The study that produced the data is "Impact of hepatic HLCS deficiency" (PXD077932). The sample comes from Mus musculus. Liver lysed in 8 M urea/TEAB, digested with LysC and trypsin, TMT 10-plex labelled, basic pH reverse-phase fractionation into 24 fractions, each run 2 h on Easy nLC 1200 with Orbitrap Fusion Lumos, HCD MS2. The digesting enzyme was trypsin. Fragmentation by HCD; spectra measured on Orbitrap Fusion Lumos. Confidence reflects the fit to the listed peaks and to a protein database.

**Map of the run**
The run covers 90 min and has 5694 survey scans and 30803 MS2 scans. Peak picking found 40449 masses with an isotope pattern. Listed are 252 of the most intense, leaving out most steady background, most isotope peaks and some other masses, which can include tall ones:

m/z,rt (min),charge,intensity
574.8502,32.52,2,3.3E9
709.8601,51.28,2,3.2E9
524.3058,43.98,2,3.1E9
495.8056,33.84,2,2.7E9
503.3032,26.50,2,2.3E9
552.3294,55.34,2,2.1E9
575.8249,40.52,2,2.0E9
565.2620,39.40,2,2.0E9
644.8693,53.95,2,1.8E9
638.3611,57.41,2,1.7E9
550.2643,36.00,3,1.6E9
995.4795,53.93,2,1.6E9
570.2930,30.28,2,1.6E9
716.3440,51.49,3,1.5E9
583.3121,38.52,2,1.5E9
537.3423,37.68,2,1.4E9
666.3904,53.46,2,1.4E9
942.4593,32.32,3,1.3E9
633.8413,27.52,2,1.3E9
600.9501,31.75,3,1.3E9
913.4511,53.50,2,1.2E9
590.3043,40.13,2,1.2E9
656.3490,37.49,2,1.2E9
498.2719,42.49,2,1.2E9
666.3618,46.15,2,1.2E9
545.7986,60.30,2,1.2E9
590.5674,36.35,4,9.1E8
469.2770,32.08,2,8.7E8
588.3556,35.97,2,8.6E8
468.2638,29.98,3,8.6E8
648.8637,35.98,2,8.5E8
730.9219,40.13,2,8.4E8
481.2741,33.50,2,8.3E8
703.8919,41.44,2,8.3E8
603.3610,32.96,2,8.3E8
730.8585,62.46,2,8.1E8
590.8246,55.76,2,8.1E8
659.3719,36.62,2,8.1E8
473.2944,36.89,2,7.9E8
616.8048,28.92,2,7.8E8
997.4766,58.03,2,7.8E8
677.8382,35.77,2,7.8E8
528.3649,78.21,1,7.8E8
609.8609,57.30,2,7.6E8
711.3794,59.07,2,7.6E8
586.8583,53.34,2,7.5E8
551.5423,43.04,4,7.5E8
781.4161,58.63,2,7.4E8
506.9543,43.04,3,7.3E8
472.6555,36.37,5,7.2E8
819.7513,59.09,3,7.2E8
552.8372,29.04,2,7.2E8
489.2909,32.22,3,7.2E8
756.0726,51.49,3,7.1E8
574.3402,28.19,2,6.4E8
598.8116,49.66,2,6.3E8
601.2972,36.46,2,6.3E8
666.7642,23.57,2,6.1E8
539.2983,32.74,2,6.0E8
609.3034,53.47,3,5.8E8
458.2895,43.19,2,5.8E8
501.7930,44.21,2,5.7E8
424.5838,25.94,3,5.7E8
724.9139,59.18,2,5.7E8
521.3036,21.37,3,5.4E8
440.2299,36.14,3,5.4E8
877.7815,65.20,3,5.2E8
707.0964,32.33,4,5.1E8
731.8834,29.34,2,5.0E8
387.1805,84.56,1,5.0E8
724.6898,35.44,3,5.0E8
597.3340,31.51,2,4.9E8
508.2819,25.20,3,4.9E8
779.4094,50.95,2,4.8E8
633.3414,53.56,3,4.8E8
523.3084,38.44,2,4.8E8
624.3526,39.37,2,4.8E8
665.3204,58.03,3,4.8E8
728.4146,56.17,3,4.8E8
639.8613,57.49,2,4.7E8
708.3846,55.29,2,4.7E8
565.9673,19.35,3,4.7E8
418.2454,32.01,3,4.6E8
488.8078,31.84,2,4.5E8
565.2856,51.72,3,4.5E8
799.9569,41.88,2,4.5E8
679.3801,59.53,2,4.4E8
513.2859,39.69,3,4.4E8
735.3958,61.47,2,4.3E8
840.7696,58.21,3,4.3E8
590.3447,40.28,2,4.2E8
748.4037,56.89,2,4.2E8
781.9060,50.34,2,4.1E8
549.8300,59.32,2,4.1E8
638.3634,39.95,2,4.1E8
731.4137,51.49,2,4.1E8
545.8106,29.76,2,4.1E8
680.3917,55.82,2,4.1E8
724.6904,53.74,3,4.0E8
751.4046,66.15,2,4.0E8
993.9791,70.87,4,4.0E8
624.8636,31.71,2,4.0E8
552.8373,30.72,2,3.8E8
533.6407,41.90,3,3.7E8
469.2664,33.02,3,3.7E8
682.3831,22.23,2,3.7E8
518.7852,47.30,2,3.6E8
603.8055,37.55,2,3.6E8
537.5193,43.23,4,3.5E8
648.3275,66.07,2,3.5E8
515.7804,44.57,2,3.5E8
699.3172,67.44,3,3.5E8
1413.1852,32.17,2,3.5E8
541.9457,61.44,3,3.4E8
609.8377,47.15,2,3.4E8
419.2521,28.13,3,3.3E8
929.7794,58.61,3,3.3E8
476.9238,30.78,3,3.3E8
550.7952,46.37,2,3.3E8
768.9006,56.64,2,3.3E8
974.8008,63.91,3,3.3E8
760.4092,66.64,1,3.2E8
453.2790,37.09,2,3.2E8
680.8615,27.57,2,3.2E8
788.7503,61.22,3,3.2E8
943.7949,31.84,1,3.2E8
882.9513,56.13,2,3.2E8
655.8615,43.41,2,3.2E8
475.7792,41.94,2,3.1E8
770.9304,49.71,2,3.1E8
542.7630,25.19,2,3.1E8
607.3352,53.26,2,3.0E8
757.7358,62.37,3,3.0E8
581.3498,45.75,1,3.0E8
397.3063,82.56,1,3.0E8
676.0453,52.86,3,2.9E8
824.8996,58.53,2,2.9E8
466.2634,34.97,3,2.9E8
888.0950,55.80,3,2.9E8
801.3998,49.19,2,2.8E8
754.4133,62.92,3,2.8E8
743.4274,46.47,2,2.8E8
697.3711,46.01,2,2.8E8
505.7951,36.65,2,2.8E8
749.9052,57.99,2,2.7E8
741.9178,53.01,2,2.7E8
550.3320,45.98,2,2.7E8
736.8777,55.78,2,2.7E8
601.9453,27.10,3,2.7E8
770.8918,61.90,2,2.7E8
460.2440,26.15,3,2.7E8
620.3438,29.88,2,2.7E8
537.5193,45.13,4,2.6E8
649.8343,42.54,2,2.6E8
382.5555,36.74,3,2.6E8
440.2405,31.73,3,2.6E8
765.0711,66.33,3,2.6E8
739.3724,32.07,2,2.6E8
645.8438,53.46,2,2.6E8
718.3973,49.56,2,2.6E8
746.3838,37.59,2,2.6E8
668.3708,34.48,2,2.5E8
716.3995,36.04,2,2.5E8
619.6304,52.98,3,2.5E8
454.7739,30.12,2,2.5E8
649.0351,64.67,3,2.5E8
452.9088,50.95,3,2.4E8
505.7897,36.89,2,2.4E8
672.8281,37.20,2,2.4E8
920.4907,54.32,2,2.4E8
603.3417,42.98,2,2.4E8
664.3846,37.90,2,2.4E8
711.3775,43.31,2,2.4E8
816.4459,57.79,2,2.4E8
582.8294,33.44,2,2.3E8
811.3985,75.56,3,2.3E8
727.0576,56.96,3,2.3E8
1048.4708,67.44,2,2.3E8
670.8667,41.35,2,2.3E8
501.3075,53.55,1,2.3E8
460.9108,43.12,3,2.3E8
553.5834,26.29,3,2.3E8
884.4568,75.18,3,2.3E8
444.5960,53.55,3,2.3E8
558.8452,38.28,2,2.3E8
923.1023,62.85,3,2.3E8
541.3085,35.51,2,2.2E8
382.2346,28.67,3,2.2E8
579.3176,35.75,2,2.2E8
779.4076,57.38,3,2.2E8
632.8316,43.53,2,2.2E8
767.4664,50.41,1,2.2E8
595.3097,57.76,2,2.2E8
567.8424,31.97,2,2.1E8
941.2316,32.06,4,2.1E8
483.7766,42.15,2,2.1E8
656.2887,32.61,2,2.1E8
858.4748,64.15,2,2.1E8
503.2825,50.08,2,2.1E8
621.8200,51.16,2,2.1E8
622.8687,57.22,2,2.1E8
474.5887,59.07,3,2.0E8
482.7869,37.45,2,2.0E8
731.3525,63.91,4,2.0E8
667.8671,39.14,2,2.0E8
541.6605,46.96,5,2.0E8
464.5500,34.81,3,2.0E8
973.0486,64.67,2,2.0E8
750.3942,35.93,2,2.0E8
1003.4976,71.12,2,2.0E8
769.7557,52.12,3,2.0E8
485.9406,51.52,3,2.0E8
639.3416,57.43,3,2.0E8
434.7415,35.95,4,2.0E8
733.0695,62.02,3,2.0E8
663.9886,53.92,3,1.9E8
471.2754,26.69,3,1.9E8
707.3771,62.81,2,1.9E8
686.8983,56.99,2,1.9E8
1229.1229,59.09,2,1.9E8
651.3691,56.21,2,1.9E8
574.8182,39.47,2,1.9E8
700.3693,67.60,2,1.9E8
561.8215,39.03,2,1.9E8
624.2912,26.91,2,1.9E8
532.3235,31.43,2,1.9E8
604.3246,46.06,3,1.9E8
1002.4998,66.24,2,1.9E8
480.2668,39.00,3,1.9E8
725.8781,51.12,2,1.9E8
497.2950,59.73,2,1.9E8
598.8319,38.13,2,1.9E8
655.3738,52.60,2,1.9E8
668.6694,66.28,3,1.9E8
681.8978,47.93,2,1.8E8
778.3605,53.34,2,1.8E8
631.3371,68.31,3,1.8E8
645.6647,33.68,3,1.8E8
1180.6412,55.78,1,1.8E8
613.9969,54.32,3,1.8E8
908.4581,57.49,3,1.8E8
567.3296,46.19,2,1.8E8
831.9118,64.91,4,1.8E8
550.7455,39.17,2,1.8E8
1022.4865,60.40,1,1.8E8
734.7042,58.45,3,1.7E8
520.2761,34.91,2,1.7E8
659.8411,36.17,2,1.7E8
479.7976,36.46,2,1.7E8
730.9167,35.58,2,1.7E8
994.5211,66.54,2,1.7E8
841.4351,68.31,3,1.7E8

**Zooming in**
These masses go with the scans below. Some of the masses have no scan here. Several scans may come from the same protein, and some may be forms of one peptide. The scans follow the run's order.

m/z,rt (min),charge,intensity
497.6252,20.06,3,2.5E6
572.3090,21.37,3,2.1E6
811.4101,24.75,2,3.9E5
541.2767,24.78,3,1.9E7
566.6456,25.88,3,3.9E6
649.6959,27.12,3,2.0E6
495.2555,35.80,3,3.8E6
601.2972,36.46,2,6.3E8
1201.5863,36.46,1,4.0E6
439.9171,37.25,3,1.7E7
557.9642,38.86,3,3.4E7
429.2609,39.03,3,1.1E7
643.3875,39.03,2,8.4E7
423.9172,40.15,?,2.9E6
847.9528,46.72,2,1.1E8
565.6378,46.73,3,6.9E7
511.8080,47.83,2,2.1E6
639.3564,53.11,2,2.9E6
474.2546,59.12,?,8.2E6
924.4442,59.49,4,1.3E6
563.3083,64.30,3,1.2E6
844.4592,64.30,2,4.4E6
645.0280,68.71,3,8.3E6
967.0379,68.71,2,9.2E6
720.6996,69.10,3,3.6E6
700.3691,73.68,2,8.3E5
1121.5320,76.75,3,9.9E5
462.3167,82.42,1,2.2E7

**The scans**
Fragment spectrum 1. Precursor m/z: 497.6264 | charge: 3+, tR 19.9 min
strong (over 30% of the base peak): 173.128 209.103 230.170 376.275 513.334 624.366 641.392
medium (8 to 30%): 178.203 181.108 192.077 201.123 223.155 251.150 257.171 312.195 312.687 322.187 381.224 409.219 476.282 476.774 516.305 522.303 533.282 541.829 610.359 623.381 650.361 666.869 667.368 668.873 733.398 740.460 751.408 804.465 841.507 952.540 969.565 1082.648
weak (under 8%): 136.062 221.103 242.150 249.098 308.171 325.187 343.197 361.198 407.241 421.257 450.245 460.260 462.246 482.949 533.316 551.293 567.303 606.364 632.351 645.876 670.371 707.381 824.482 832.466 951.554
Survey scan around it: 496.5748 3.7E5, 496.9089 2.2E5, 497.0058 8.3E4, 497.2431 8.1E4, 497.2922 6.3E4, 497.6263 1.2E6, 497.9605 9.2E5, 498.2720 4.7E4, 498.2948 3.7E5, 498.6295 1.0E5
Interpreted peaks:
m/z 376.275: y1
m/z 513.334: y2
m/z 257.171: y2²⁺
m/z 641.392: y3
m/z 740.460: y4
m/z 841.507: y5
m/z 421.257: y5²⁺
m/z 969.565: y6
m/z 1082.648: y7
m/z 541.829: y7²⁺
m/z 610.359: y8²⁺
m/z 407.241: y8³⁺
m/z 645.876: y9²⁺
m/z 201.123: b2
m/z 409.219: b4
m/z 522.303: b5
m/z 650.361: b6
m/z 751.408: b7
m/z 623.381: y3-H2O
m/z 624.366: y3-NH3
m/z 312.687: y3-NH3²⁺
m/z 824.482: y5-NH3
m/z 951.554: y6-H2O
m/z 952.540: y6-NH3
m/z 476.282: y6-H2O²⁺
m/z 476.774: y6-NH3²⁺
m/z 533.316: y7-NH3²⁺
m/z 632.351: b6-H2O
m/z 733.398: b7-H2O
m/z 832.466: b8-H2O
m/z 173.128: a2
m/z 381.224: a4
m/z 181.108: internal-AH-CO
m/z 209.103: internal-AH
m/z 223.155: internal-HI-CO
m/z 242.150: internal-IQ
m/z 251.150: internal-HI
m/z 308.171: internal-VAH
m/z 322.187: internal-AHI
m/z 325.187: internal-IQT-H2O
m/z 343.197: internal-IQT
m/z 450.245: internal-AHIQ
m/z 230.170: intact tag
Plausible peptides:
#1 TVAHIQTVQHK[TMT6plex] | 0.99
From: Long-chain specific acyl-CoA dehydrogenase, mitochondrial (Acadl, P51174)

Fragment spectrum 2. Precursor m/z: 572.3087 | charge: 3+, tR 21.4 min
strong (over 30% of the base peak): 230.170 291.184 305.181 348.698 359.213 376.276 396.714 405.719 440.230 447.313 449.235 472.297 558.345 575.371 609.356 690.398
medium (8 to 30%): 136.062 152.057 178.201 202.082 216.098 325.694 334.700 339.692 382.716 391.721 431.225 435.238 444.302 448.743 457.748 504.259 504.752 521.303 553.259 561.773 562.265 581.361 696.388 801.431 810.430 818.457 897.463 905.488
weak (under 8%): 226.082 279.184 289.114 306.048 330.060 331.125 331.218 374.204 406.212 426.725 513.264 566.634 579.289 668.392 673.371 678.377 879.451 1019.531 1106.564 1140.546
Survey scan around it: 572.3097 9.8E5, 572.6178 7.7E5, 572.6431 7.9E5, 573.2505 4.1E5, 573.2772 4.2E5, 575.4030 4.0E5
Interpreted peaks:
m/z 376.276: y1
m/z 447.313: y2
m/z 575.371: y3
m/z 690.398: y4
m/z 818.457: y5
m/z 905.488: y6
m/z 1019.531: y7
m/z 1106.564: y8
m/z 359.213: b1
m/z 472.297: b2
m/z 609.356: b3
m/z 305.181: b3²⁺
m/z 696.388: b4
m/z 348.698: b4²⁺
m/z 810.430: b5
m/z 405.719: b5²⁺
m/z 897.463: b6
m/z 449.235: b6²⁺
m/z 513.264: b7²⁺
m/z 1140.546: b8
m/z 558.345: y3-NH3
m/z 673.371: y4-NH3
m/z 801.431: y5-NH3
m/z 678.377: b4-H2O
m/z 339.692: b4-H2O²⁺
m/z 396.714: b5-H2O²⁺
m/z 879.451: b6-H2O
m/z 440.230: b6-H2O²⁺
m/z 504.259: b7-H2O²⁺
m/z 504.752: b7-NH3²⁺
m/z 561.773: b8-H2O²⁺
m/z 562.265: b8-NH3²⁺
m/z 331.218: a1
m/z 444.302: a2
m/z 581.361: a3
m/z 668.392: a4
m/z 566.634: prec-NH3³⁺
m/z 202.082: internal-SN
m/z 216.098: internal-SQ
m/z 289.114: internal-SNS
m/z 331.125: internal-SQD
m/z 230.170: intact tag
Plausible peptides:
#1 [TMT6plex]-ELHSNSQDQAK[TMT6plex] | 0.99
From: Sucrase-isomaltase, intestinal (Mgam, A0A571BF69)

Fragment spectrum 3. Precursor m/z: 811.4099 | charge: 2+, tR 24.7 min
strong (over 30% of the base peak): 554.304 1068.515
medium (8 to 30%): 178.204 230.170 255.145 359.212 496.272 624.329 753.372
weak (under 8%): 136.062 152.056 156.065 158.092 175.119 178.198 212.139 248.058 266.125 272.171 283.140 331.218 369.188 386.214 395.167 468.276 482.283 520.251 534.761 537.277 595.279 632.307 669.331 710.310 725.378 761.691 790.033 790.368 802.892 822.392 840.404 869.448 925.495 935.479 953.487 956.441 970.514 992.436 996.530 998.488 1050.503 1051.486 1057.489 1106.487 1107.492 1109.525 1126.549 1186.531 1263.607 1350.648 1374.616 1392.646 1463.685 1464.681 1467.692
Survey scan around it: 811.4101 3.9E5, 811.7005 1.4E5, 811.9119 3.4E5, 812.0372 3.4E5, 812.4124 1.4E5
Interpreted peaks:
m/z 175.119: y1
m/z 272.171: y2
m/z 386.214: y3
m/z 554.304: y5
m/z 669.331: y6
m/z 869.448: y8
m/z 998.488: y9
m/z 1126.549: y10
m/z 1263.607: y11
m/z 632.307: y11²⁺
m/z 359.212: b1
m/z 496.272: b2
m/z 624.329: b3
m/z 753.372: b4
m/z 840.404: b5
m/z 953.487: b6
m/z 1068.515: b7
m/z 534.761: b7²⁺
m/z 1350.648: b10
m/z 158.092: y1-NH3
m/z 255.145: y2-NH3
m/z 369.188: y3-NH3
m/z 537.277: y5-NH3
m/z 1109.525: y10-NH3
m/z 822.392: b5-H2O
m/z 935.479: b6-H2O
m/z 1050.503: b7-H2O
m/z 1051.486: b7-NH3
m/z 331.218: a1
m/z 468.276: a2
m/z 725.378: a4
m/z 925.495: a6
m/z 802.892: prec-NH3²⁺
m/z 266.125: internal-HQ
m/z 283.140: internal-PAN
m/z 395.167: internal-HQE
m/z 230.170: intact tag
Plausible peptides:
#1 [TMT6plex]-EHQESLDPANPR | 0.99
From: Cytochrome P450 2C44 (Cyp2c23, E9Q5K4)

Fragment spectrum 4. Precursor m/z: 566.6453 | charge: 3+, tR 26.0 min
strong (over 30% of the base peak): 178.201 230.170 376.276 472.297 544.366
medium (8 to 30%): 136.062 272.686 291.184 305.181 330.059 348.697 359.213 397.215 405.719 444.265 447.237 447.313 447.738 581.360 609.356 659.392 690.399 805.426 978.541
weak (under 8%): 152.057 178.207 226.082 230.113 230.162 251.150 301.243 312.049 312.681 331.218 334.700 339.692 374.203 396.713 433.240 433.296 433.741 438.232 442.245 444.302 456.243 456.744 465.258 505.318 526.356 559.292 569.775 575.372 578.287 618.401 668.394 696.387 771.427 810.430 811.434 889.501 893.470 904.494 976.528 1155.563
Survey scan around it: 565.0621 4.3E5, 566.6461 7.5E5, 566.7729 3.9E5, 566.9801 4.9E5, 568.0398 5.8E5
Interpreted peaks:
m/z 376.276: y1
m/z 447.313: y2
m/z 544.366: y3
m/z 272.686: y3²⁺
m/z 659.392: y4
m/z 359.213: b1
m/z 472.297: b2
m/z 609.356: b3
m/z 305.181: b3²⁺
m/z 696.387: b4
m/z 348.697: b4²⁺
m/z 810.430: b5
m/z 405.719: b5²⁺
m/z 456.243: b6²⁺
m/z 526.356: y3-H2O
m/z 339.692: b4-H2O²⁺
m/z 396.713: b5-H2O²⁺
m/z 893.470: b6-H2O
m/z 447.237: b6-H2O²⁺
m/z 331.218: a1
m/z 444.302: a2
m/z 581.360: a3
m/z 668.394: a4
m/z 230.113: internal-TQ
m/z 251.150: internal-LH
m/z 230.170: intact tag
m/z 456.744: b6²⁺ M+1
Plausible peptides:
#1 [TMT6plex]-ELHSNTQDPAK[TMT6plex] | 0.99
From: Sucrase-isomaltase, intestinal (Mgam, A0A571BF69)

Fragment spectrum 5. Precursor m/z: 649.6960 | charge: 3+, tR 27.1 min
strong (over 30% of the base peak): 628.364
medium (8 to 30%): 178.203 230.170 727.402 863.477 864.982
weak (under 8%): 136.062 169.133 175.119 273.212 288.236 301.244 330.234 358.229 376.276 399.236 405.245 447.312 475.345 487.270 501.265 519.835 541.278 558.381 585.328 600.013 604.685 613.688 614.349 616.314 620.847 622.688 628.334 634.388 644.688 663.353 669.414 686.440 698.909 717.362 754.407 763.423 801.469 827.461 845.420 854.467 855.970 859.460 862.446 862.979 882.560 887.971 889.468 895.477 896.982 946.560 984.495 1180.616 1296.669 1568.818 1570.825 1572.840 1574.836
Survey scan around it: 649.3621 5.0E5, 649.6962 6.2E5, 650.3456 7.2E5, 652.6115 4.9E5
Interpreted peaks:
m/z 376.276: y1
m/z 475.345: y2
m/z 946.560: y6
m/z 358.229: b1
m/z 487.270: b2
m/z 616.314: b3
m/z 717.362: b4
m/z 845.420: b5
m/z 501.265: b6²⁺
m/z 663.353: b9²⁺
m/z 558.381: y3-CH4SO
m/z 686.440: y4-CH4SO
m/z 882.560: y6-CH4SO
m/z 984.495: b6-NH3
m/z 541.278: b7-NH3²⁺
m/z 1180.616: b8-NH3
m/z 330.234: a1
m/z 628.364: prec-CH4SO³⁺
m/z 230.170: intact tag
Plausible peptides:
#1 [TMT6plex]-QEETQRPVQM[Oxidation]VK[TMT6plex] | 0.90
From: EH domain-containing protein 3 (Ehd3, Q9QXY6)

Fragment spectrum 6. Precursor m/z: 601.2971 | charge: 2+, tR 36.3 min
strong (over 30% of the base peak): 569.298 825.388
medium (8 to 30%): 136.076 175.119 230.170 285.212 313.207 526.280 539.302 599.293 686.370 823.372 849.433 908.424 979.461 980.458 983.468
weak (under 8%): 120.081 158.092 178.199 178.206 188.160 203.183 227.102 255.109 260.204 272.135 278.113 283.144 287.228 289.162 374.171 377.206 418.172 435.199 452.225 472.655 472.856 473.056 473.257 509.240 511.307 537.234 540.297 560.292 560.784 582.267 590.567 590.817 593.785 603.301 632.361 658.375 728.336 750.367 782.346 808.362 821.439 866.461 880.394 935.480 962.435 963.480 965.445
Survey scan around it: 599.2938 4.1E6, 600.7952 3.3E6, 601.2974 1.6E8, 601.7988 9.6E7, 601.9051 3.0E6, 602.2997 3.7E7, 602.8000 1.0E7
Interpreted peaks:
m/z 175.119: y1
m/z 289.162: y2
m/z 452.225: y3
m/z 599.293: y4
m/z 728.336: y5
m/z 825.388: y6
m/z 377.206: b1
m/z 603.301: b3
m/z 750.367: b4
m/z 158.092: y1-NH3
m/z 272.135: y2-NH3
m/z 435.199: y3-NH3
m/z 582.267: y4-NH3
m/z 808.362: y6-NH3
m/z 539.302: b3-CH4SO
m/z 686.370: b4-CH4SO
m/z 849.433: b5-CH4SO
m/z 963.480: b6-CH4SO
m/z 569.298: prec-CH4SO²⁺
m/z 374.171: internal-PEF
m/z 537.234: internal-PEFY
m/z 120.081: imm F
m/z 136.076: imm Y
m/z 230.170: intact tag
Plausible peptides:
#1 [TMT6plex]-M[Oxidation]PEFYNR | 0.99
From: Argininosuccinate synthase (Ass1, P16460)

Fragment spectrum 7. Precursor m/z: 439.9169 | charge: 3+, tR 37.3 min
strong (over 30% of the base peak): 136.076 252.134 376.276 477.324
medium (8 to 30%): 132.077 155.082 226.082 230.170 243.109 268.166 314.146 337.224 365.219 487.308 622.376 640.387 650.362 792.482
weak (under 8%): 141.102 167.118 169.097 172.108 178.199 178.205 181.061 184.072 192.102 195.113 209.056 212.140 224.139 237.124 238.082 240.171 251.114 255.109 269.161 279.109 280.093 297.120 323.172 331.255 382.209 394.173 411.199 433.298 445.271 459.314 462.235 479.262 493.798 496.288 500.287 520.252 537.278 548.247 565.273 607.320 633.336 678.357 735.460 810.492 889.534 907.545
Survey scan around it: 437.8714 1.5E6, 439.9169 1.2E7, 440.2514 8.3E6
Interpreted peaks:
m/z 376.276: y1
m/z 477.324: y2
m/z 640.387: y3
m/z 810.492: y5
m/z 907.545: y6
m/z 243.109: b2
m/z 314.146: b3
m/z 411.199: b4
m/z 565.273: b6
m/z 678.357: b7
m/z 459.314: y2-H2O
m/z 622.376: y3-H2O
m/z 735.460: y4-H2O
m/z 792.482: y5-H2O
m/z 889.534: y6-H2O
m/z 445.271: y6-H2O²⁺
m/z 493.798: y7-H2O²⁺
m/z 226.082: b2-NH3
m/z 297.120: b3-NH3
m/z 394.173: b4-NH3
m/z 548.247: b6-NH3
m/z 537.278: a6
m/z 650.362: a7
m/z 141.102: internal-AP-CO
m/z 155.082: internal-PG
m/z 167.118: internal-PP-CO
m/z 169.097: internal-AP
m/z 195.113: internal-PP
m/z 252.134: internal-PPG
m/z 268.166: internal-PGL
m/z 323.172: internal-APPG
m/z 365.219: internal-PPGL
m/z 136.076: imm Y
m/z 230.170: intact tag
Plausible peptides:
#1 NQAPPGLYTK[TMT6plex] | 0.99
From: Argininosuccinate synthase (Ass1, P16460)

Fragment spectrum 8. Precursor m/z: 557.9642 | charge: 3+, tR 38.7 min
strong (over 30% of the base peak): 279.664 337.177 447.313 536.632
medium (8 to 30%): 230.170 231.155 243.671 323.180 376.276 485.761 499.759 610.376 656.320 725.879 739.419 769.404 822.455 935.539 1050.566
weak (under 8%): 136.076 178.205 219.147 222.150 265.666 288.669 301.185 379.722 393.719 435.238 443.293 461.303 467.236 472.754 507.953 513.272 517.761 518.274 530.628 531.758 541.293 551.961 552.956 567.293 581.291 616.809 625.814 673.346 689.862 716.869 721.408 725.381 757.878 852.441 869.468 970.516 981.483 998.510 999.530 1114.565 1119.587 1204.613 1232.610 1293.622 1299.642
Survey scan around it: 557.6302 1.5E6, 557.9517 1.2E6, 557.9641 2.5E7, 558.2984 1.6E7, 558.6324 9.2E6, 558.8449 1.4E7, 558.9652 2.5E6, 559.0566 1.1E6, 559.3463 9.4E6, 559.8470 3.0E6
Interpreted peaks:
m/z 376.276: y1
m/z 447.313: y2
m/z 610.376: y3
m/z 739.419: y4
m/z 999.530: y6
m/z 1114.565: y7
m/z 443.293: b2
m/z 222.150: b2²⁺
m/z 279.664: b3²⁺
m/z 673.346: b4
m/z 337.177: b4²⁺
m/z 393.719: b5²⁺
m/z 467.236: b6²⁺
m/z 531.758: b7²⁺
m/z 721.408: y4-H2O
m/z 822.455: y5-CH4SO
m/z 935.539: y6-CH4SO
m/z 1050.566: y7-CH4SO
m/z 541.293: b3-NH3
m/z 656.320: b4-NH3
m/z 769.404: b5-NH3
m/z 869.468: b6-CH4SO
m/z 998.510: b7-CH4SO
m/z 1232.610: b9-CH4SO
m/z 536.632: prec-CH4SO³⁺
m/z 551.961: prec-H2O³⁺
m/z 136.076: imm Y
m/z 230.170: intact tag
Plausible peptides:
#1 [TMT6plex]-GRN[Deamidated]DLM[Oxidation]EYAK[TMT6plex] | 0.99
From: Argininosuccinate synthase (Ass1, P16460)

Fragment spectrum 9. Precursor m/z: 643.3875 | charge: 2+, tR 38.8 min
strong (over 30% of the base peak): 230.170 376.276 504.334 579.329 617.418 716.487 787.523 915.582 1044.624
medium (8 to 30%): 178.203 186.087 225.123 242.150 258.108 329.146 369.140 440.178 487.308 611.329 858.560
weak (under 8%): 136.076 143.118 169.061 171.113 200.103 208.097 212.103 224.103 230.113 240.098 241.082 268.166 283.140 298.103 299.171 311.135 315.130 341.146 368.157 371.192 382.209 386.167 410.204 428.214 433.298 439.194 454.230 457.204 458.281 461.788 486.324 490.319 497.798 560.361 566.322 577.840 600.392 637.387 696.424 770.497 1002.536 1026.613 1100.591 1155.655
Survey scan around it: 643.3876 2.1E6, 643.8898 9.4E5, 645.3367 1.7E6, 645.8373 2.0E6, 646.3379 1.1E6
Interpreted peaks:
m/z 376.276: y1
m/z 504.334: y2
m/z 617.418: y3
m/z 716.487: y4
m/z 787.523: y5
m/z 858.560: y6
m/z 915.582: y7
m/z 1044.624: y8
m/z 242.150: b2
m/z 371.192: b3
m/z 428.214: b4
m/z 486.324: y2-H2O
m/z 487.308: y2-NH3
m/z 600.392: y3-NH3
m/z 770.497: y5-NH3
m/z 1026.613: y8-H2O
m/z 1155.655: y9-NH3
m/z 577.840: y9-H2O²⁺
m/z 225.123: b2-NH3
m/z 410.204: b4-H2O
m/z 143.118: internal-AV-CO
m/z 171.113: internal-AV
m/z 200.103: internal-GAA
m/z 230.113: internal-QE-CO
m/z 240.098: internal-QE-H2O
m/z 258.108: internal-QE
m/z 299.171: internal-GAAV
m/z 315.130: internal-QEG
m/z 329.146: internal-EGAA
m/z 386.167: internal-QEGA
m/z 230.170: intact tag
Plausible peptides:
#1 IQEGAAVLQK[TMT6plex] | 0.99
From: ADP-ribosylation factor 4 (Arf4, P61750)

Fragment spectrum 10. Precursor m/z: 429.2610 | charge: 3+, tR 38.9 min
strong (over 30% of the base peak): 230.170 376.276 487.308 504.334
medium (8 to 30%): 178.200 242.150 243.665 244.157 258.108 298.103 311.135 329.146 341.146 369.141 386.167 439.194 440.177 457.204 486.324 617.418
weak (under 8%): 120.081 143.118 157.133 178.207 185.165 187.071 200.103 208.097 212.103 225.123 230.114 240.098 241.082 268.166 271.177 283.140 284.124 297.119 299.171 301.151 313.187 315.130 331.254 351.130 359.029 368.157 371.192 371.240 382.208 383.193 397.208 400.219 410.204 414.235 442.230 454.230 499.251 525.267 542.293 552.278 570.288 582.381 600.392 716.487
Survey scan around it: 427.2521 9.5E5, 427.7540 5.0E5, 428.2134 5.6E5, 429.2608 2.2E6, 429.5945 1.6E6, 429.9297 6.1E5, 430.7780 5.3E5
Same neutral mass as scan 9, at another charge and at about the same time. Shared peaks include that scan's b2, b3, y1, y2, y3 and y4.
Interpreted peaks:
m/z 376.276: y1
m/z 504.334: y2
m/z 617.418: y3
m/z 716.487: y4
m/z 242.150: b2
m/z 371.192: b3
m/z 499.251: b5
m/z 570.288: b6
m/z 486.324: y2-H2O
m/z 487.308: y2-NH3
m/z 244.157: y2-NH3²⁺
m/z 600.392: y3-NH3
m/z 225.123: b2-NH3
m/z 410.204: b4-H2O
m/z 552.278: b6-H2O
m/z 542.293: a6
m/z 187.071: internal-EG
m/z 200.103: internal-GAA
m/z 230.114: internal-QE-CO
m/z 240.098: internal-QE-H2O
m/z 258.108: internal-QE
m/z 297.119: internal-QEG-H2O
m/z 299.171: internal-GAAV
m/z 315.130: internal-QEG
m/z 329.146: internal-EGAA
m/z 386.167: internal-QEGA
m/z 230.170: intact tag
Plausible peptides:
#1 IQEGAAVLQK[TMT6plex] | 0.99
From: ADP-ribosylation factor 4 (Arf4, P61750)

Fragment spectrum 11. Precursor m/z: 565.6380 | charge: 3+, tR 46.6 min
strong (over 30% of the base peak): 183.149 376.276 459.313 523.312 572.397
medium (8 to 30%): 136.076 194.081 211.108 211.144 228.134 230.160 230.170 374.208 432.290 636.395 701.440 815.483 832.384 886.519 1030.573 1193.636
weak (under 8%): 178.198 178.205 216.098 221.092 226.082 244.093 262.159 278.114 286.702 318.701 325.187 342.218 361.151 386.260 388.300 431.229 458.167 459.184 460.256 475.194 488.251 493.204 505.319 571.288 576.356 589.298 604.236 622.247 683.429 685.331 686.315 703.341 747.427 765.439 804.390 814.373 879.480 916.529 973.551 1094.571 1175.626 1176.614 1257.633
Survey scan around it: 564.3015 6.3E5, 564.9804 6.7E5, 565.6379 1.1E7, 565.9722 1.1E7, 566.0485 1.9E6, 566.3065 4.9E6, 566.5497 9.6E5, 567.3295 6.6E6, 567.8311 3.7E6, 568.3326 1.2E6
Interpreted peaks:
m/z 376.276: y1
m/z 523.312: y2
m/z 262.159: y2²⁺
m/z 636.395: y3
m/z 318.701: y3²⁺
m/z 765.439: y4
m/z 879.480: y5
m/z 1094.571: y8
m/z 1257.633: y9
m/z 228.134: b2
m/z 325.187: b3
m/z 459.313: y2-CH4SO
m/z 230.160: y2-CH4SO²⁺
m/z 572.397: y3-CH4SO
m/z 286.702: y3-CH4SO²⁺
m/z 701.440: y4-CH4SO
m/z 747.427: y4-H2O
m/z 815.483: y5-CH4SO
m/z 916.529: y6-CH4SO
m/z 973.551: y7-CH4SO
m/z 1030.573: y8-CH4SO
m/z 1193.636: y9-CH4SO
m/z 211.108: b2-NH3
m/z 216.098: internal-GGT
m/z 278.114: internal-YGG
m/z 374.208: internal-PIY
m/z 431.229: internal-PIYG
m/z 488.251: internal-PIYGG
m/z 589.298: internal-PIYGGT
m/z 136.076: imm Y
m/z 230.170: intact tag
Plausible peptides:
#1 VQPIYGGTNEIM[Oxidation]K[TMT6plex] | 0.99
From: Long-chain specific acyl-CoA dehydrogenase, mitochondrial (Acadl, P51174)

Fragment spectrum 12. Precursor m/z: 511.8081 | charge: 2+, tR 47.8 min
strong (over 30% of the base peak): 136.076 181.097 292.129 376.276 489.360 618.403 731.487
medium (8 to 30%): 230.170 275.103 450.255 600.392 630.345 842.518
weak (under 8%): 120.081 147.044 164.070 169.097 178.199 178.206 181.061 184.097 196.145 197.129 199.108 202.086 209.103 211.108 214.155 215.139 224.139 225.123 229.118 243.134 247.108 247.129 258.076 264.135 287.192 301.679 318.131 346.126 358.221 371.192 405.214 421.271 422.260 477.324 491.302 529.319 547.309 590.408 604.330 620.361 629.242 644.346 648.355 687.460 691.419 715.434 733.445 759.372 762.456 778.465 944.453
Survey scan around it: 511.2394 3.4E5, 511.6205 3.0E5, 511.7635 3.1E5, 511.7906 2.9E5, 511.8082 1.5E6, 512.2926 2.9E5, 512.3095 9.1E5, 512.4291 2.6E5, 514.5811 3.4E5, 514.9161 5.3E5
Interpreted peaks:
m/z 376.276: y1
m/z 489.360: y2
m/z 618.403: y3
m/z 731.487: y4
m/z 292.129: b3
m/z 405.214: b4
m/z 600.392: y3-H2O
m/z 842.518: y6-NH3
m/z 421.271: y6-H2O²⁺
m/z 264.135: a3
m/z 215.139: internal-LE-CO
m/z 225.123: internal-LE-H2O
m/z 243.134: internal-LE
m/z 371.192: internal-AGLE
m/z 136.076: imm Y
m/z 230.170: intact tag
Plausible peptides:
#1 YAGLELK[TMT6plex] | 0.25
#2 YAGLLEK[TMT6plex] | 0.25
The order of two neighbouring residues is in doubt.

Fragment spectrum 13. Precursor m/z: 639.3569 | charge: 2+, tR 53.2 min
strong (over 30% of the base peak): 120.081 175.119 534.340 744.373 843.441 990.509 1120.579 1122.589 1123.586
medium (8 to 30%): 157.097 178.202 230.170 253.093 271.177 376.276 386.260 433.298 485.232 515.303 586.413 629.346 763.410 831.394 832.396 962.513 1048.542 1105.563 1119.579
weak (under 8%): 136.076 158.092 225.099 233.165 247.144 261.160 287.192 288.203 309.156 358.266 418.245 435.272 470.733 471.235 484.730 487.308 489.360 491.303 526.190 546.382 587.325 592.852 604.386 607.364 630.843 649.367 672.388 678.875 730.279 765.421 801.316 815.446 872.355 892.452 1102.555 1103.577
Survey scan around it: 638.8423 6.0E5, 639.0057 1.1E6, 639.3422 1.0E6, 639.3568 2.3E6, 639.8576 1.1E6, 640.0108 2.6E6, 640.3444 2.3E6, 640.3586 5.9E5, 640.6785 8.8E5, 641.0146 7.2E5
Interpreted peaks:
m/z 175.119: y1
m/z 288.203: y2
m/z 435.272: y3
m/z 534.340: y4
m/z 649.367: y5
m/z 763.410: y6
m/z 892.452: y7
m/z 287.192: b1
m/z 386.260: b2
m/z 515.303: b3
m/z 629.346: b4
m/z 744.373: b5
m/z 843.441: b6
m/z 990.509: b7
m/z 158.092: y1-NH3
m/z 271.177: y2-NH3
m/z 418.245: y3-NH3
m/z 358.266: a2
m/z 487.308: a3
m/z 815.446: a6
m/z 962.513: a7
m/z 630.843: prec-NH3²⁺
m/z 233.165: internal-FI-CO
m/z 247.144: internal-VF
m/z 261.160: internal-FI
m/z 120.081: imm F
m/z 230.170: intact tag
Plausible peptides:
#1 [TMT6plex]-GVENDVFIR | 0.99
From: Sucrase-isomaltase, intestinal (Mgam, A0A571BF69)

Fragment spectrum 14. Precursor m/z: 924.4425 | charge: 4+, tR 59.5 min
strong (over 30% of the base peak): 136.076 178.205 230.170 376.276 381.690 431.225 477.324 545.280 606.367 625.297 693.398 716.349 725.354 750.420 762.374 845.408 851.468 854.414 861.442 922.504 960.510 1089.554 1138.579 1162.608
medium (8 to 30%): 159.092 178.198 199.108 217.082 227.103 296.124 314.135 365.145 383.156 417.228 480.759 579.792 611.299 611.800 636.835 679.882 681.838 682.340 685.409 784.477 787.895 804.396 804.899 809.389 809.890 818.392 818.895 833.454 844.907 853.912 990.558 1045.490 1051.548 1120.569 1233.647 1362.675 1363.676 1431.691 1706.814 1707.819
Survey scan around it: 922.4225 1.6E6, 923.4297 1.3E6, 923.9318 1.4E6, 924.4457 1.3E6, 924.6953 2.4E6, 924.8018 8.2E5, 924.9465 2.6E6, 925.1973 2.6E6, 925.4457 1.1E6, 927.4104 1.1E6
Interpreted peaks:
m/z 376.276: y1
m/z 477.324: y2
m/z 606.367: y3
m/z 693.398: y4
m/z 750.420: y5
m/z 851.468: y6
m/z 922.504: y7
m/z 1051.548: y8
m/z 1138.579: y9
m/z 762.374: b4
m/z 381.690: b4²⁺
m/z 861.442: b5
m/z 431.225: b5²⁺
m/z 960.510: b6
m/z 480.759: b6²⁺
m/z 1089.554: b7
m/z 545.280: b7²⁺
m/z 625.297: b8²⁺
m/z 1362.675: b9
m/z 681.838: b9²⁺
m/z 725.354: b10²⁺
m/z 818.392: b11²⁺
m/z 1706.814: b12
m/z 853.912: b12²⁺
m/z 833.454: y6-H2O
m/z 417.228: y6-H2O²⁺
m/z 1120.569: y9-H2O
m/z 1233.647: y10-H2O
m/z 1431.691: b10-H2O
m/z 716.349: b10-H2O²⁺
m/z 809.389: b11-H2O²⁺
m/z 844.907: b12-H2O²⁺
m/z 199.108: internal-PE-CO
m/z 217.082: internal-ES
m/z 227.103: internal-PE
m/z 296.124: internal-PES-H2O
m/z 314.135: internal-PES
m/z 136.076: imm Y
m/z 159.092: imm W
m/z 230.170: intact tag
m/z 682.340: b9²⁺ M+1
m/z 809.890: b11-H2O²⁺ M+1
m/z 818.895: b11²⁺ M+1
m/z 845.408: b12-H2O²⁺ M+1
m/z 854.414: b12²⁺ M+1
m/z 1363.676: b9 M+1
m/z 1707.819: b12 M+1
Plausible peptides:
#1 [TMT6plex]-EHEHVVEC[Carbamidomethyl]ISWAPESSYSSISEATGSETK[TMT6plex] | 0.99
From: Platelet-activating factor acetylhydrolase IB subunit beta (Pafah1b1, P63005)

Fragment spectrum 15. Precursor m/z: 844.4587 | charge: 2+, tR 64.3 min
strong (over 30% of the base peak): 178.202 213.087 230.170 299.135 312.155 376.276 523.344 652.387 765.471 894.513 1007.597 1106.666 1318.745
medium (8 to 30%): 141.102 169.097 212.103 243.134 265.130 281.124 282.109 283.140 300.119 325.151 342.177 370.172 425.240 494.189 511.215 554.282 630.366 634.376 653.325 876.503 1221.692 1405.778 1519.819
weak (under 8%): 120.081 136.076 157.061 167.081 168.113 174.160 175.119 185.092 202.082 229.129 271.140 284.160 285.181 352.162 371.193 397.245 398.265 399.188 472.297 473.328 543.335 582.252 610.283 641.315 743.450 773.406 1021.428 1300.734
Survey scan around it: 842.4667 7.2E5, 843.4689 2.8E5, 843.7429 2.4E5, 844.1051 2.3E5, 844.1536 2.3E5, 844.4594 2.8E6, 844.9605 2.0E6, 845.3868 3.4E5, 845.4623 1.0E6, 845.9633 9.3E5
Interpreted peaks:
m/z 376.276: y1
m/z 523.344: y2
m/z 652.387: y3
m/z 765.471: y4
m/z 894.513: y5
m/z 1007.597: y6
m/z 1106.666: y7
m/z 1221.692: y8
m/z 1318.745: y9
m/z 1405.778: y10
m/z 1519.819: y11
m/z 169.097: b2
m/z 283.140: b3
m/z 370.172: b4
m/z 582.252: b6
m/z 634.376: y3-H2O
m/z 876.503: y5-H2O
m/z 1300.734: y9-H2O
m/z 265.130: b3-H2O
m/z 352.162: b4-H2O
m/z 141.102: a2
m/z 342.177: a4
m/z 167.081: internal-SP-H2O
m/z 185.092: internal-SP
m/z 202.082: internal-NS
m/z 212.103: internal-PN
m/z 213.087: internal-PD
m/z 243.134: internal-LE
m/z 281.124: internal-PNS-H2O
m/z 282.109: internal-SPD-H2O
m/z 299.135: internal-PNS
m/z 300.119: internal-SPD
m/z 312.155: internal-PDV
m/z 399.188: internal-SPDV
m/z 425.240: internal-PDVL
m/z 511.215: internal-PNSPD
m/z 554.282: internal-PDVLE
m/z 610.283: internal-PNSPDV
m/z 120.081: imm F
m/z 230.170: intact tag
Plausible peptides:
#1 APNSPDVLEIEFK[TMT6plex] | 0.99
From: Argininosuccinate synthase (Ass1, P16460)

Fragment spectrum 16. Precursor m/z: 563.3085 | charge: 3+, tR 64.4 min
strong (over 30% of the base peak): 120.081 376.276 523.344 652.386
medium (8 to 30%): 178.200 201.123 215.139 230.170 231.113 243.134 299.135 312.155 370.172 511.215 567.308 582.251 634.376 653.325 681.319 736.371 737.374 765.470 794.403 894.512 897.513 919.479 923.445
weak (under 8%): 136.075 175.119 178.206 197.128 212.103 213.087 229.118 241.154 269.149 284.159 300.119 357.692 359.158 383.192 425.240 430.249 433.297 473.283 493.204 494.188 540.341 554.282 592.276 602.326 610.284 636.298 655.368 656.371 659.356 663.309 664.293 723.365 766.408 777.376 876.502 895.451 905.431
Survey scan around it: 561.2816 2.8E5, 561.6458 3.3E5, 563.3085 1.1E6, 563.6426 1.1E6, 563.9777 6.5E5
Same neutral mass as scan 15, at another charge and at about the same time. Recurring here: scan 15's b4, b6, y1, y2, y3, y4 and y5.
Interpreted peaks:
m/z 376.276: y1
m/z 523.344: y2
m/z 652.386: y3
m/z 765.470: y4
m/z 894.512: y5
m/z 370.172: b4
m/z 582.251: b6
m/z 681.319: b7
m/z 794.403: b8
m/z 923.445: b9
m/z 634.376: y3-H2O
m/z 876.502: y5-H2O
m/z 663.309: b7-H2O
m/z 664.293: b7-NH3
m/z 777.376: b8-NH3
m/z 905.431: b9-H2O
m/z 653.325: a7
m/z 766.408: a8
m/z 895.451: a9
m/z 212.103: internal-PN
m/z 213.087: internal-PD
m/z 215.139: internal-LE-CO
m/z 243.134: internal-LE
m/z 299.135: internal-PNS
m/z 300.119: internal-SPD
m/z 312.155: internal-PDV
m/z 425.240: internal-PDVL
m/z 511.215: internal-PNSPD
m/z 554.282: internal-PDVLE
m/z 610.284: internal-PNSPDV
m/z 120.081: imm F
m/z 230.170: intact tag
Plausible peptides:
#1 APNSPDVLEIEFK[TMT6plex] | 0.99
From: Argininosuccinate synthase (Ass1, P16460)

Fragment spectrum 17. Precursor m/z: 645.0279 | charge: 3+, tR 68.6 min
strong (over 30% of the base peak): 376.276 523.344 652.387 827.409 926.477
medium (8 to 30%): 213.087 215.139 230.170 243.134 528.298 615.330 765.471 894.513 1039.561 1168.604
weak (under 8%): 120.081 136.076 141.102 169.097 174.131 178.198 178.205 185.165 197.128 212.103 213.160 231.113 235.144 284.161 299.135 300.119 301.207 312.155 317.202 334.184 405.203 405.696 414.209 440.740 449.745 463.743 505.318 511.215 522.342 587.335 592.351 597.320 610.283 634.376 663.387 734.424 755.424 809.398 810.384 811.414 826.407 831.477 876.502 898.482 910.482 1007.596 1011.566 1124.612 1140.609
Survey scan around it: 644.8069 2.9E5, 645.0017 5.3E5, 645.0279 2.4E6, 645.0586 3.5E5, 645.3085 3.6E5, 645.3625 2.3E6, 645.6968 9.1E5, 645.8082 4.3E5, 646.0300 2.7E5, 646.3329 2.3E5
Against scan 16, the neutral mass is about 245.16 Da heavier. The peaks in common include scan 16's y1, y2, y3, y4 and y5. Moved by the same mass: scan 16's b4 to 615.330, b6 to 827.409, b7 to 926.477, b8 to 1039.561, b9 to 1168.604.
Interpreted peaks:
m/z 376.276: y1
m/z 523.344: y2
m/z 652.387: y3
m/z 765.471: y4
m/z 894.513: y5
m/z 1007.596: y6
m/z 301.207: b1
m/z 528.298: b3
m/z 615.330: b4
m/z 827.409: b6
m/z 926.477: b7
m/z 1039.561: b8
m/z 1168.604: b9
m/z 634.376: y3-H2O
m/z 876.502: y5-H2O
m/z 597.320: b4-H2O
m/z 809.398: b6-H2O
m/z 810.384: b6-NH3
m/z 587.335: a4
m/z 898.482: a7
m/z 1011.566: a8
m/z 1140.609: a9
m/z 185.165: internal-VL-CO
m/z 213.087: internal-PD
m/z 213.160: internal-VL
m/z 215.139: internal-LE-CO
m/z 243.134: internal-LE
m/z 299.135: internal-NSP
m/z 300.119: internal-SPD
m/z 312.155: internal-PDV
m/z 120.081: imm F
m/z 230.170: intact tag
Plausible peptides:
#1 [TMT6plex]-AP[Oxidation]NSPDVLEIEFK[TMT6plex] | 0.70
From: Argininosuccinate synthase (Ass1, P16460), if the peptide is right

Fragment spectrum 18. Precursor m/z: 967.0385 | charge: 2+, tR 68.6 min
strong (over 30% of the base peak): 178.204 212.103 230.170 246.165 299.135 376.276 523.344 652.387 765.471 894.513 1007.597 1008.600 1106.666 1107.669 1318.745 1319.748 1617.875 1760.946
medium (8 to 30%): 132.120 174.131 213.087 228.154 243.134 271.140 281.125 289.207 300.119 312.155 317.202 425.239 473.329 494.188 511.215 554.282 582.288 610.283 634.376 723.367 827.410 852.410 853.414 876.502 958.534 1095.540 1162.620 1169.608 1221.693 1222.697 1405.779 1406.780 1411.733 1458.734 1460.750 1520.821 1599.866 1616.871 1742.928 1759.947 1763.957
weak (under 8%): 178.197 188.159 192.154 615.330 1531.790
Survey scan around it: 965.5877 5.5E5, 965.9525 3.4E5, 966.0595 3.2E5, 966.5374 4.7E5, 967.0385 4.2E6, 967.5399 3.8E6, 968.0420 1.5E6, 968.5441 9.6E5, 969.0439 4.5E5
Interpreted peaks: -
Plausible peptides: unknown

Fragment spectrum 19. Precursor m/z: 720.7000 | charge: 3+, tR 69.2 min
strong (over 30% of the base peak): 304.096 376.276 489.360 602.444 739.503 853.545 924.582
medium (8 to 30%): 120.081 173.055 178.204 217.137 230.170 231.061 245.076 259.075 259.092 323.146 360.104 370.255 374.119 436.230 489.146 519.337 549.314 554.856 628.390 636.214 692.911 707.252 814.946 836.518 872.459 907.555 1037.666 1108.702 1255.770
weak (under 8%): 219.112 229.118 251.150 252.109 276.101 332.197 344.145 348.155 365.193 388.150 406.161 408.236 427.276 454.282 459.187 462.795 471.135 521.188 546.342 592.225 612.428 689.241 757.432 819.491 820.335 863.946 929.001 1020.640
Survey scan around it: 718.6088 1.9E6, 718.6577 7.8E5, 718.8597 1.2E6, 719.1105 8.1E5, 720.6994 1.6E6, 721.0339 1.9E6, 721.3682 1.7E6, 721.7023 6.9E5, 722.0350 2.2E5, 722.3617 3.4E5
Interpreted peaks:
m/z 376.276: y1
m/z 489.360: y2
m/z 602.444: y3
m/z 739.503: y4
m/z 370.255: y4²⁺
m/z 853.545: y5
m/z 427.276: y5²⁺
m/z 924.582: y6
m/z 462.795: y6²⁺
m/z 1037.666: y7
m/z 519.337: y7²⁺
m/z 1108.702: y8
m/z 554.856: y8²⁺
m/z 1255.770: y9
m/z 628.390: y9²⁺
m/z 692.911: y10²⁺
m/z 757.432: y11²⁺
m/z 814.946: y12²⁺
m/z 872.459: y13²⁺
m/z 929.001: y14²⁺
m/z 173.055: b2
m/z 304.096: b3
m/z 836.518: y5-NH3
m/z 907.555: y6-NH3
m/z 454.282: y6-NH3²⁺
m/z 1020.640: y7-NH3
m/z 546.342: y8-NH3²⁺
m/z 863.946: y13-NH3²⁺
m/z 276.101: a3
m/z 219.112: internal-FA
m/z 229.118: internal-LD
m/z 231.061: internal-DD
m/z 245.076: internal-DE
m/z 251.150: internal-HL
m/z 252.109: internal-NH
m/z 259.092: internal-EE
m/z 323.146: internal-ANH
m/z 332.197: internal-FAL
m/z 344.145: internal-LDD
m/z 348.155: internal-EFA
m/z 360.104: internal-DDE
m/z 365.193: internal-NHL
m/z 374.119: internal-DEE
m/z 388.150: internal-EEF-H2O
m/z 406.161: internal-EEF
m/z 436.230: internal-LANH
m/z 489.146: internal-DDEE
m/z 521.188: internal-DEEF
m/z 120.081: imm F
m/z 230.170: intact tag
Plausible peptides:
#1 DGMLDDEEFALANHLIK[TMT6plex] | 0.99
From: EH domain-containing protein 3 (Ehd3, Q9QXY6)

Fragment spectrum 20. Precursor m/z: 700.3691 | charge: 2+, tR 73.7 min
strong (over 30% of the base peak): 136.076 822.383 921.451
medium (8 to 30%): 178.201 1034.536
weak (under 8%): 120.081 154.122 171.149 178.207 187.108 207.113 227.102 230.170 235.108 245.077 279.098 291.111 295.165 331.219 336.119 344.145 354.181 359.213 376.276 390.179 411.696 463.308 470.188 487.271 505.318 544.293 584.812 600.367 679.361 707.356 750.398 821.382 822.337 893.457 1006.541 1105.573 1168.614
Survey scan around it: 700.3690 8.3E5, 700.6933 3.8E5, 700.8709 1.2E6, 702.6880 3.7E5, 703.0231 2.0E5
Interpreted peaks:
m/z 295.165: y2
m/z 359.213: b1
m/z 487.271: b2
m/z 544.293: b3
m/z 707.356: b4
m/z 822.383: b5
m/z 921.451: b6
m/z 1034.536: b7
m/z 1105.573: b8
m/z 331.219: a1
m/z 679.361: a4
m/z 893.457: a6
m/z 1006.541: a7
m/z 207.113: internal-AY-CO
m/z 235.108: internal-AY
m/z 279.098: internal-YD
m/z 336.119: internal-GYD
m/z 136.076: imm Y
m/z 230.170: intact tag
Plausible peptides:
#1 [TMT6plex]-EQGYDVIAYL | 0.99
From: Argininosuccinate synthase (Ass1, P16460)

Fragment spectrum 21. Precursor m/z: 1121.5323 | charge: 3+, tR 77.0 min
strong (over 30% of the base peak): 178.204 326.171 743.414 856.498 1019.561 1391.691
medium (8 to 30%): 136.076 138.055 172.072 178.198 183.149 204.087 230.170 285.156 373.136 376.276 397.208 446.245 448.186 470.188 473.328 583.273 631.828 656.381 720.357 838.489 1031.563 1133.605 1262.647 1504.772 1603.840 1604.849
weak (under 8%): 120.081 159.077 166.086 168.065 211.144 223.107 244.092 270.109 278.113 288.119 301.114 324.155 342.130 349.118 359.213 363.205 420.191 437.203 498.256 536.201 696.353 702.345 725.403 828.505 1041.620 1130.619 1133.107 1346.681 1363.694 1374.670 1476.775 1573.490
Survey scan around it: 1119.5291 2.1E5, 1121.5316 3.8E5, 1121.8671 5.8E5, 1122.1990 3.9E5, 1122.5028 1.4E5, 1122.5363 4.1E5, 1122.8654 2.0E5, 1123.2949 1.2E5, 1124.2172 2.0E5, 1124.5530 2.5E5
Interpreted peaks:
m/z 166.086: y1
m/z 223.107: y2
m/z 324.155: y3
m/z 720.357: y7
m/z 359.213: b1
m/z 446.245: b2
m/z 656.381: b4
m/z 743.414: b5
m/z 856.498: b6
m/z 1019.561: b7
m/z 1133.605: b8
m/z 1262.647: b9
m/z 1391.691: b10
m/z 1504.772: b11
m/z 1603.840: b12
m/z 702.345: y7-H2O
m/z 725.403: b5-H2O
m/z 838.489: b6-H2O
m/z 1374.670: b10-NH3
m/z 828.505: a6
m/z 1363.694: a10
m/z 1476.775: a11
m/z 159.077: internal-TG
m/z 183.149: internal-PL-CO
m/z 211.144: internal-PL
m/z 244.092: internal-NE
m/z 270.109: internal-DAT-H2O
m/z 278.113: internal-YN
m/z 285.156: internal-VQG
m/z 288.119: internal-DAT
m/z 301.114: internal-QGD
m/z 326.171: internal-PID
m/z 349.118: internal-SM[Oxidation]N
m/z 373.136: internal-NEE
m/z 397.208: internal-PIDA
m/z 448.186: internal-VSM[Oxidation]N
m/z 498.256: internal-PIDAT
m/z 536.201: internal-YNEE
m/z 120.081: imm F
m/z 136.076: imm Y
m/z 230.170: intact tag
m/z 1604.849: b12 M+1
Plausible peptides:
#1 [TMT6plex]-ESPLSLYNEELVSM[Oxidation]NVQGDYEPIDATGF | 0.99
From: Argininosuccinate synthase (Ass1, P16460)

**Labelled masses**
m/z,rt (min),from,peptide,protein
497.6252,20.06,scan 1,TVAHIQTVQHK[TMT6plex],Acadl
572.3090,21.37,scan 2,[TMT6plex]-ELHSNSQDQAK[TMT6plex],Mgam
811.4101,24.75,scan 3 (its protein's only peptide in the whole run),[TMT6plex]-EHQESLDPANPR,Cyp2c23 (rests on one peptide)
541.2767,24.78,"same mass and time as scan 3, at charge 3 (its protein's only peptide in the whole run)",[TMT6plex]-EHQESLDPANPR,Cyp2c23 (rests on one peptide)
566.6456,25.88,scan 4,[TMT6plex]-ELHSNTQDPAK[TMT6plex],Mgam
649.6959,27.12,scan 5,[TMT6plex]-QEETQRPVQM[Oxidation]VK[TMT6plex],Ehd3
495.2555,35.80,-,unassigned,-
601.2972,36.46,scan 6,[TMT6plex]-M[Oxidation]PEFYNR,Ass1
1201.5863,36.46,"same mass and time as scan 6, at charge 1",[TMT6plex]-M[Oxidation]PEFYNR,Ass1
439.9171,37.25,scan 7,NQAPPGLYTK[TMT6plex],Ass1
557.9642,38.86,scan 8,[TMT6plex]-GRN[Deamidated]DLM[Oxidation]EYAK[TMT6plex],Ass1
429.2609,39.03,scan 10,IQEGAAVLQK[TMT6plex],Arf4
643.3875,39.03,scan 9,IQEGAAVLQK[TMT6plex],Arf4
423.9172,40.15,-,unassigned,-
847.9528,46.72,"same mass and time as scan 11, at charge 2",VQPIYGGTNEIM[Oxidation]K[TMT6plex],Acadl
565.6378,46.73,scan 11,VQPIYGGTNEIM[Oxidation]K[TMT6plex],Acadl
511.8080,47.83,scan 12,YAGLELK[TMT6plex] (only a guess),-
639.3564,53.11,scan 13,[TMT6plex]-GVENDVFIR,Mgam
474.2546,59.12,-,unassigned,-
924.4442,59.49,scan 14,[TMT6plex]-EHEHVVEC[Carbamidomethyl]ISWAPESSYSSISEATGSETK[TMT6plex],Pafah1b1
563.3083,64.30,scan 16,APNSPDVLEIEFK[TMT6plex],Ass1
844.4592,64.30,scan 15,APNSPDVLEIEFK[TMT6plex],Ass1
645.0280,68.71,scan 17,[TMT6plex]-AP[Oxidation]NSPDVLEIEFK[TMT6plex] (uncertain),"Ass1, if the peptide is right"
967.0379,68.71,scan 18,unassigned,-
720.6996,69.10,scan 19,DGMLDDEEFALANHLIK[TMT6plex],Ehd3
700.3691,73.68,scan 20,[TMT6plex]-EQGYDVIAYL,Ass1
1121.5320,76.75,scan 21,[TMT6plex]-ESPLSLYNEELVSM[Oxidation]NVQGDYEPIDATGF,Ass1
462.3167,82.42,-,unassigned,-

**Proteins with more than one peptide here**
- Scans 1 and 11: 2 peptides of Long-chain specific acyl-CoA dehydrogenase, mitochondrial (Acadl, P51174). These scans cover residues 323-333 and 407-419 of its 430 residues.
- Scans 2, 4 and 13: 3 peptides of Sucrase-isomaltase, intestinal (Mgam, A0A571BF69). These scans cover residues 1308-1316, 1374-1384 and 3163-3173 of its 3616 residues.
- Scans 5 and 19: 2 peptides of EH domain-containing protein 3 (Ehd3, Q9QXY6). These scans cover residues 399-410 and 493-509 of its 535 residues.
- Scans 6, 7, 8, 15, 16, 20 and 21: 6 peptides of Argininosuccinate synthase (Ass1, P16460). These scans cover residues 26-35, 147-153, 156-165, 200-209, 216-228 and 364-391 of its 412 residues. Scan 17 may belong here too.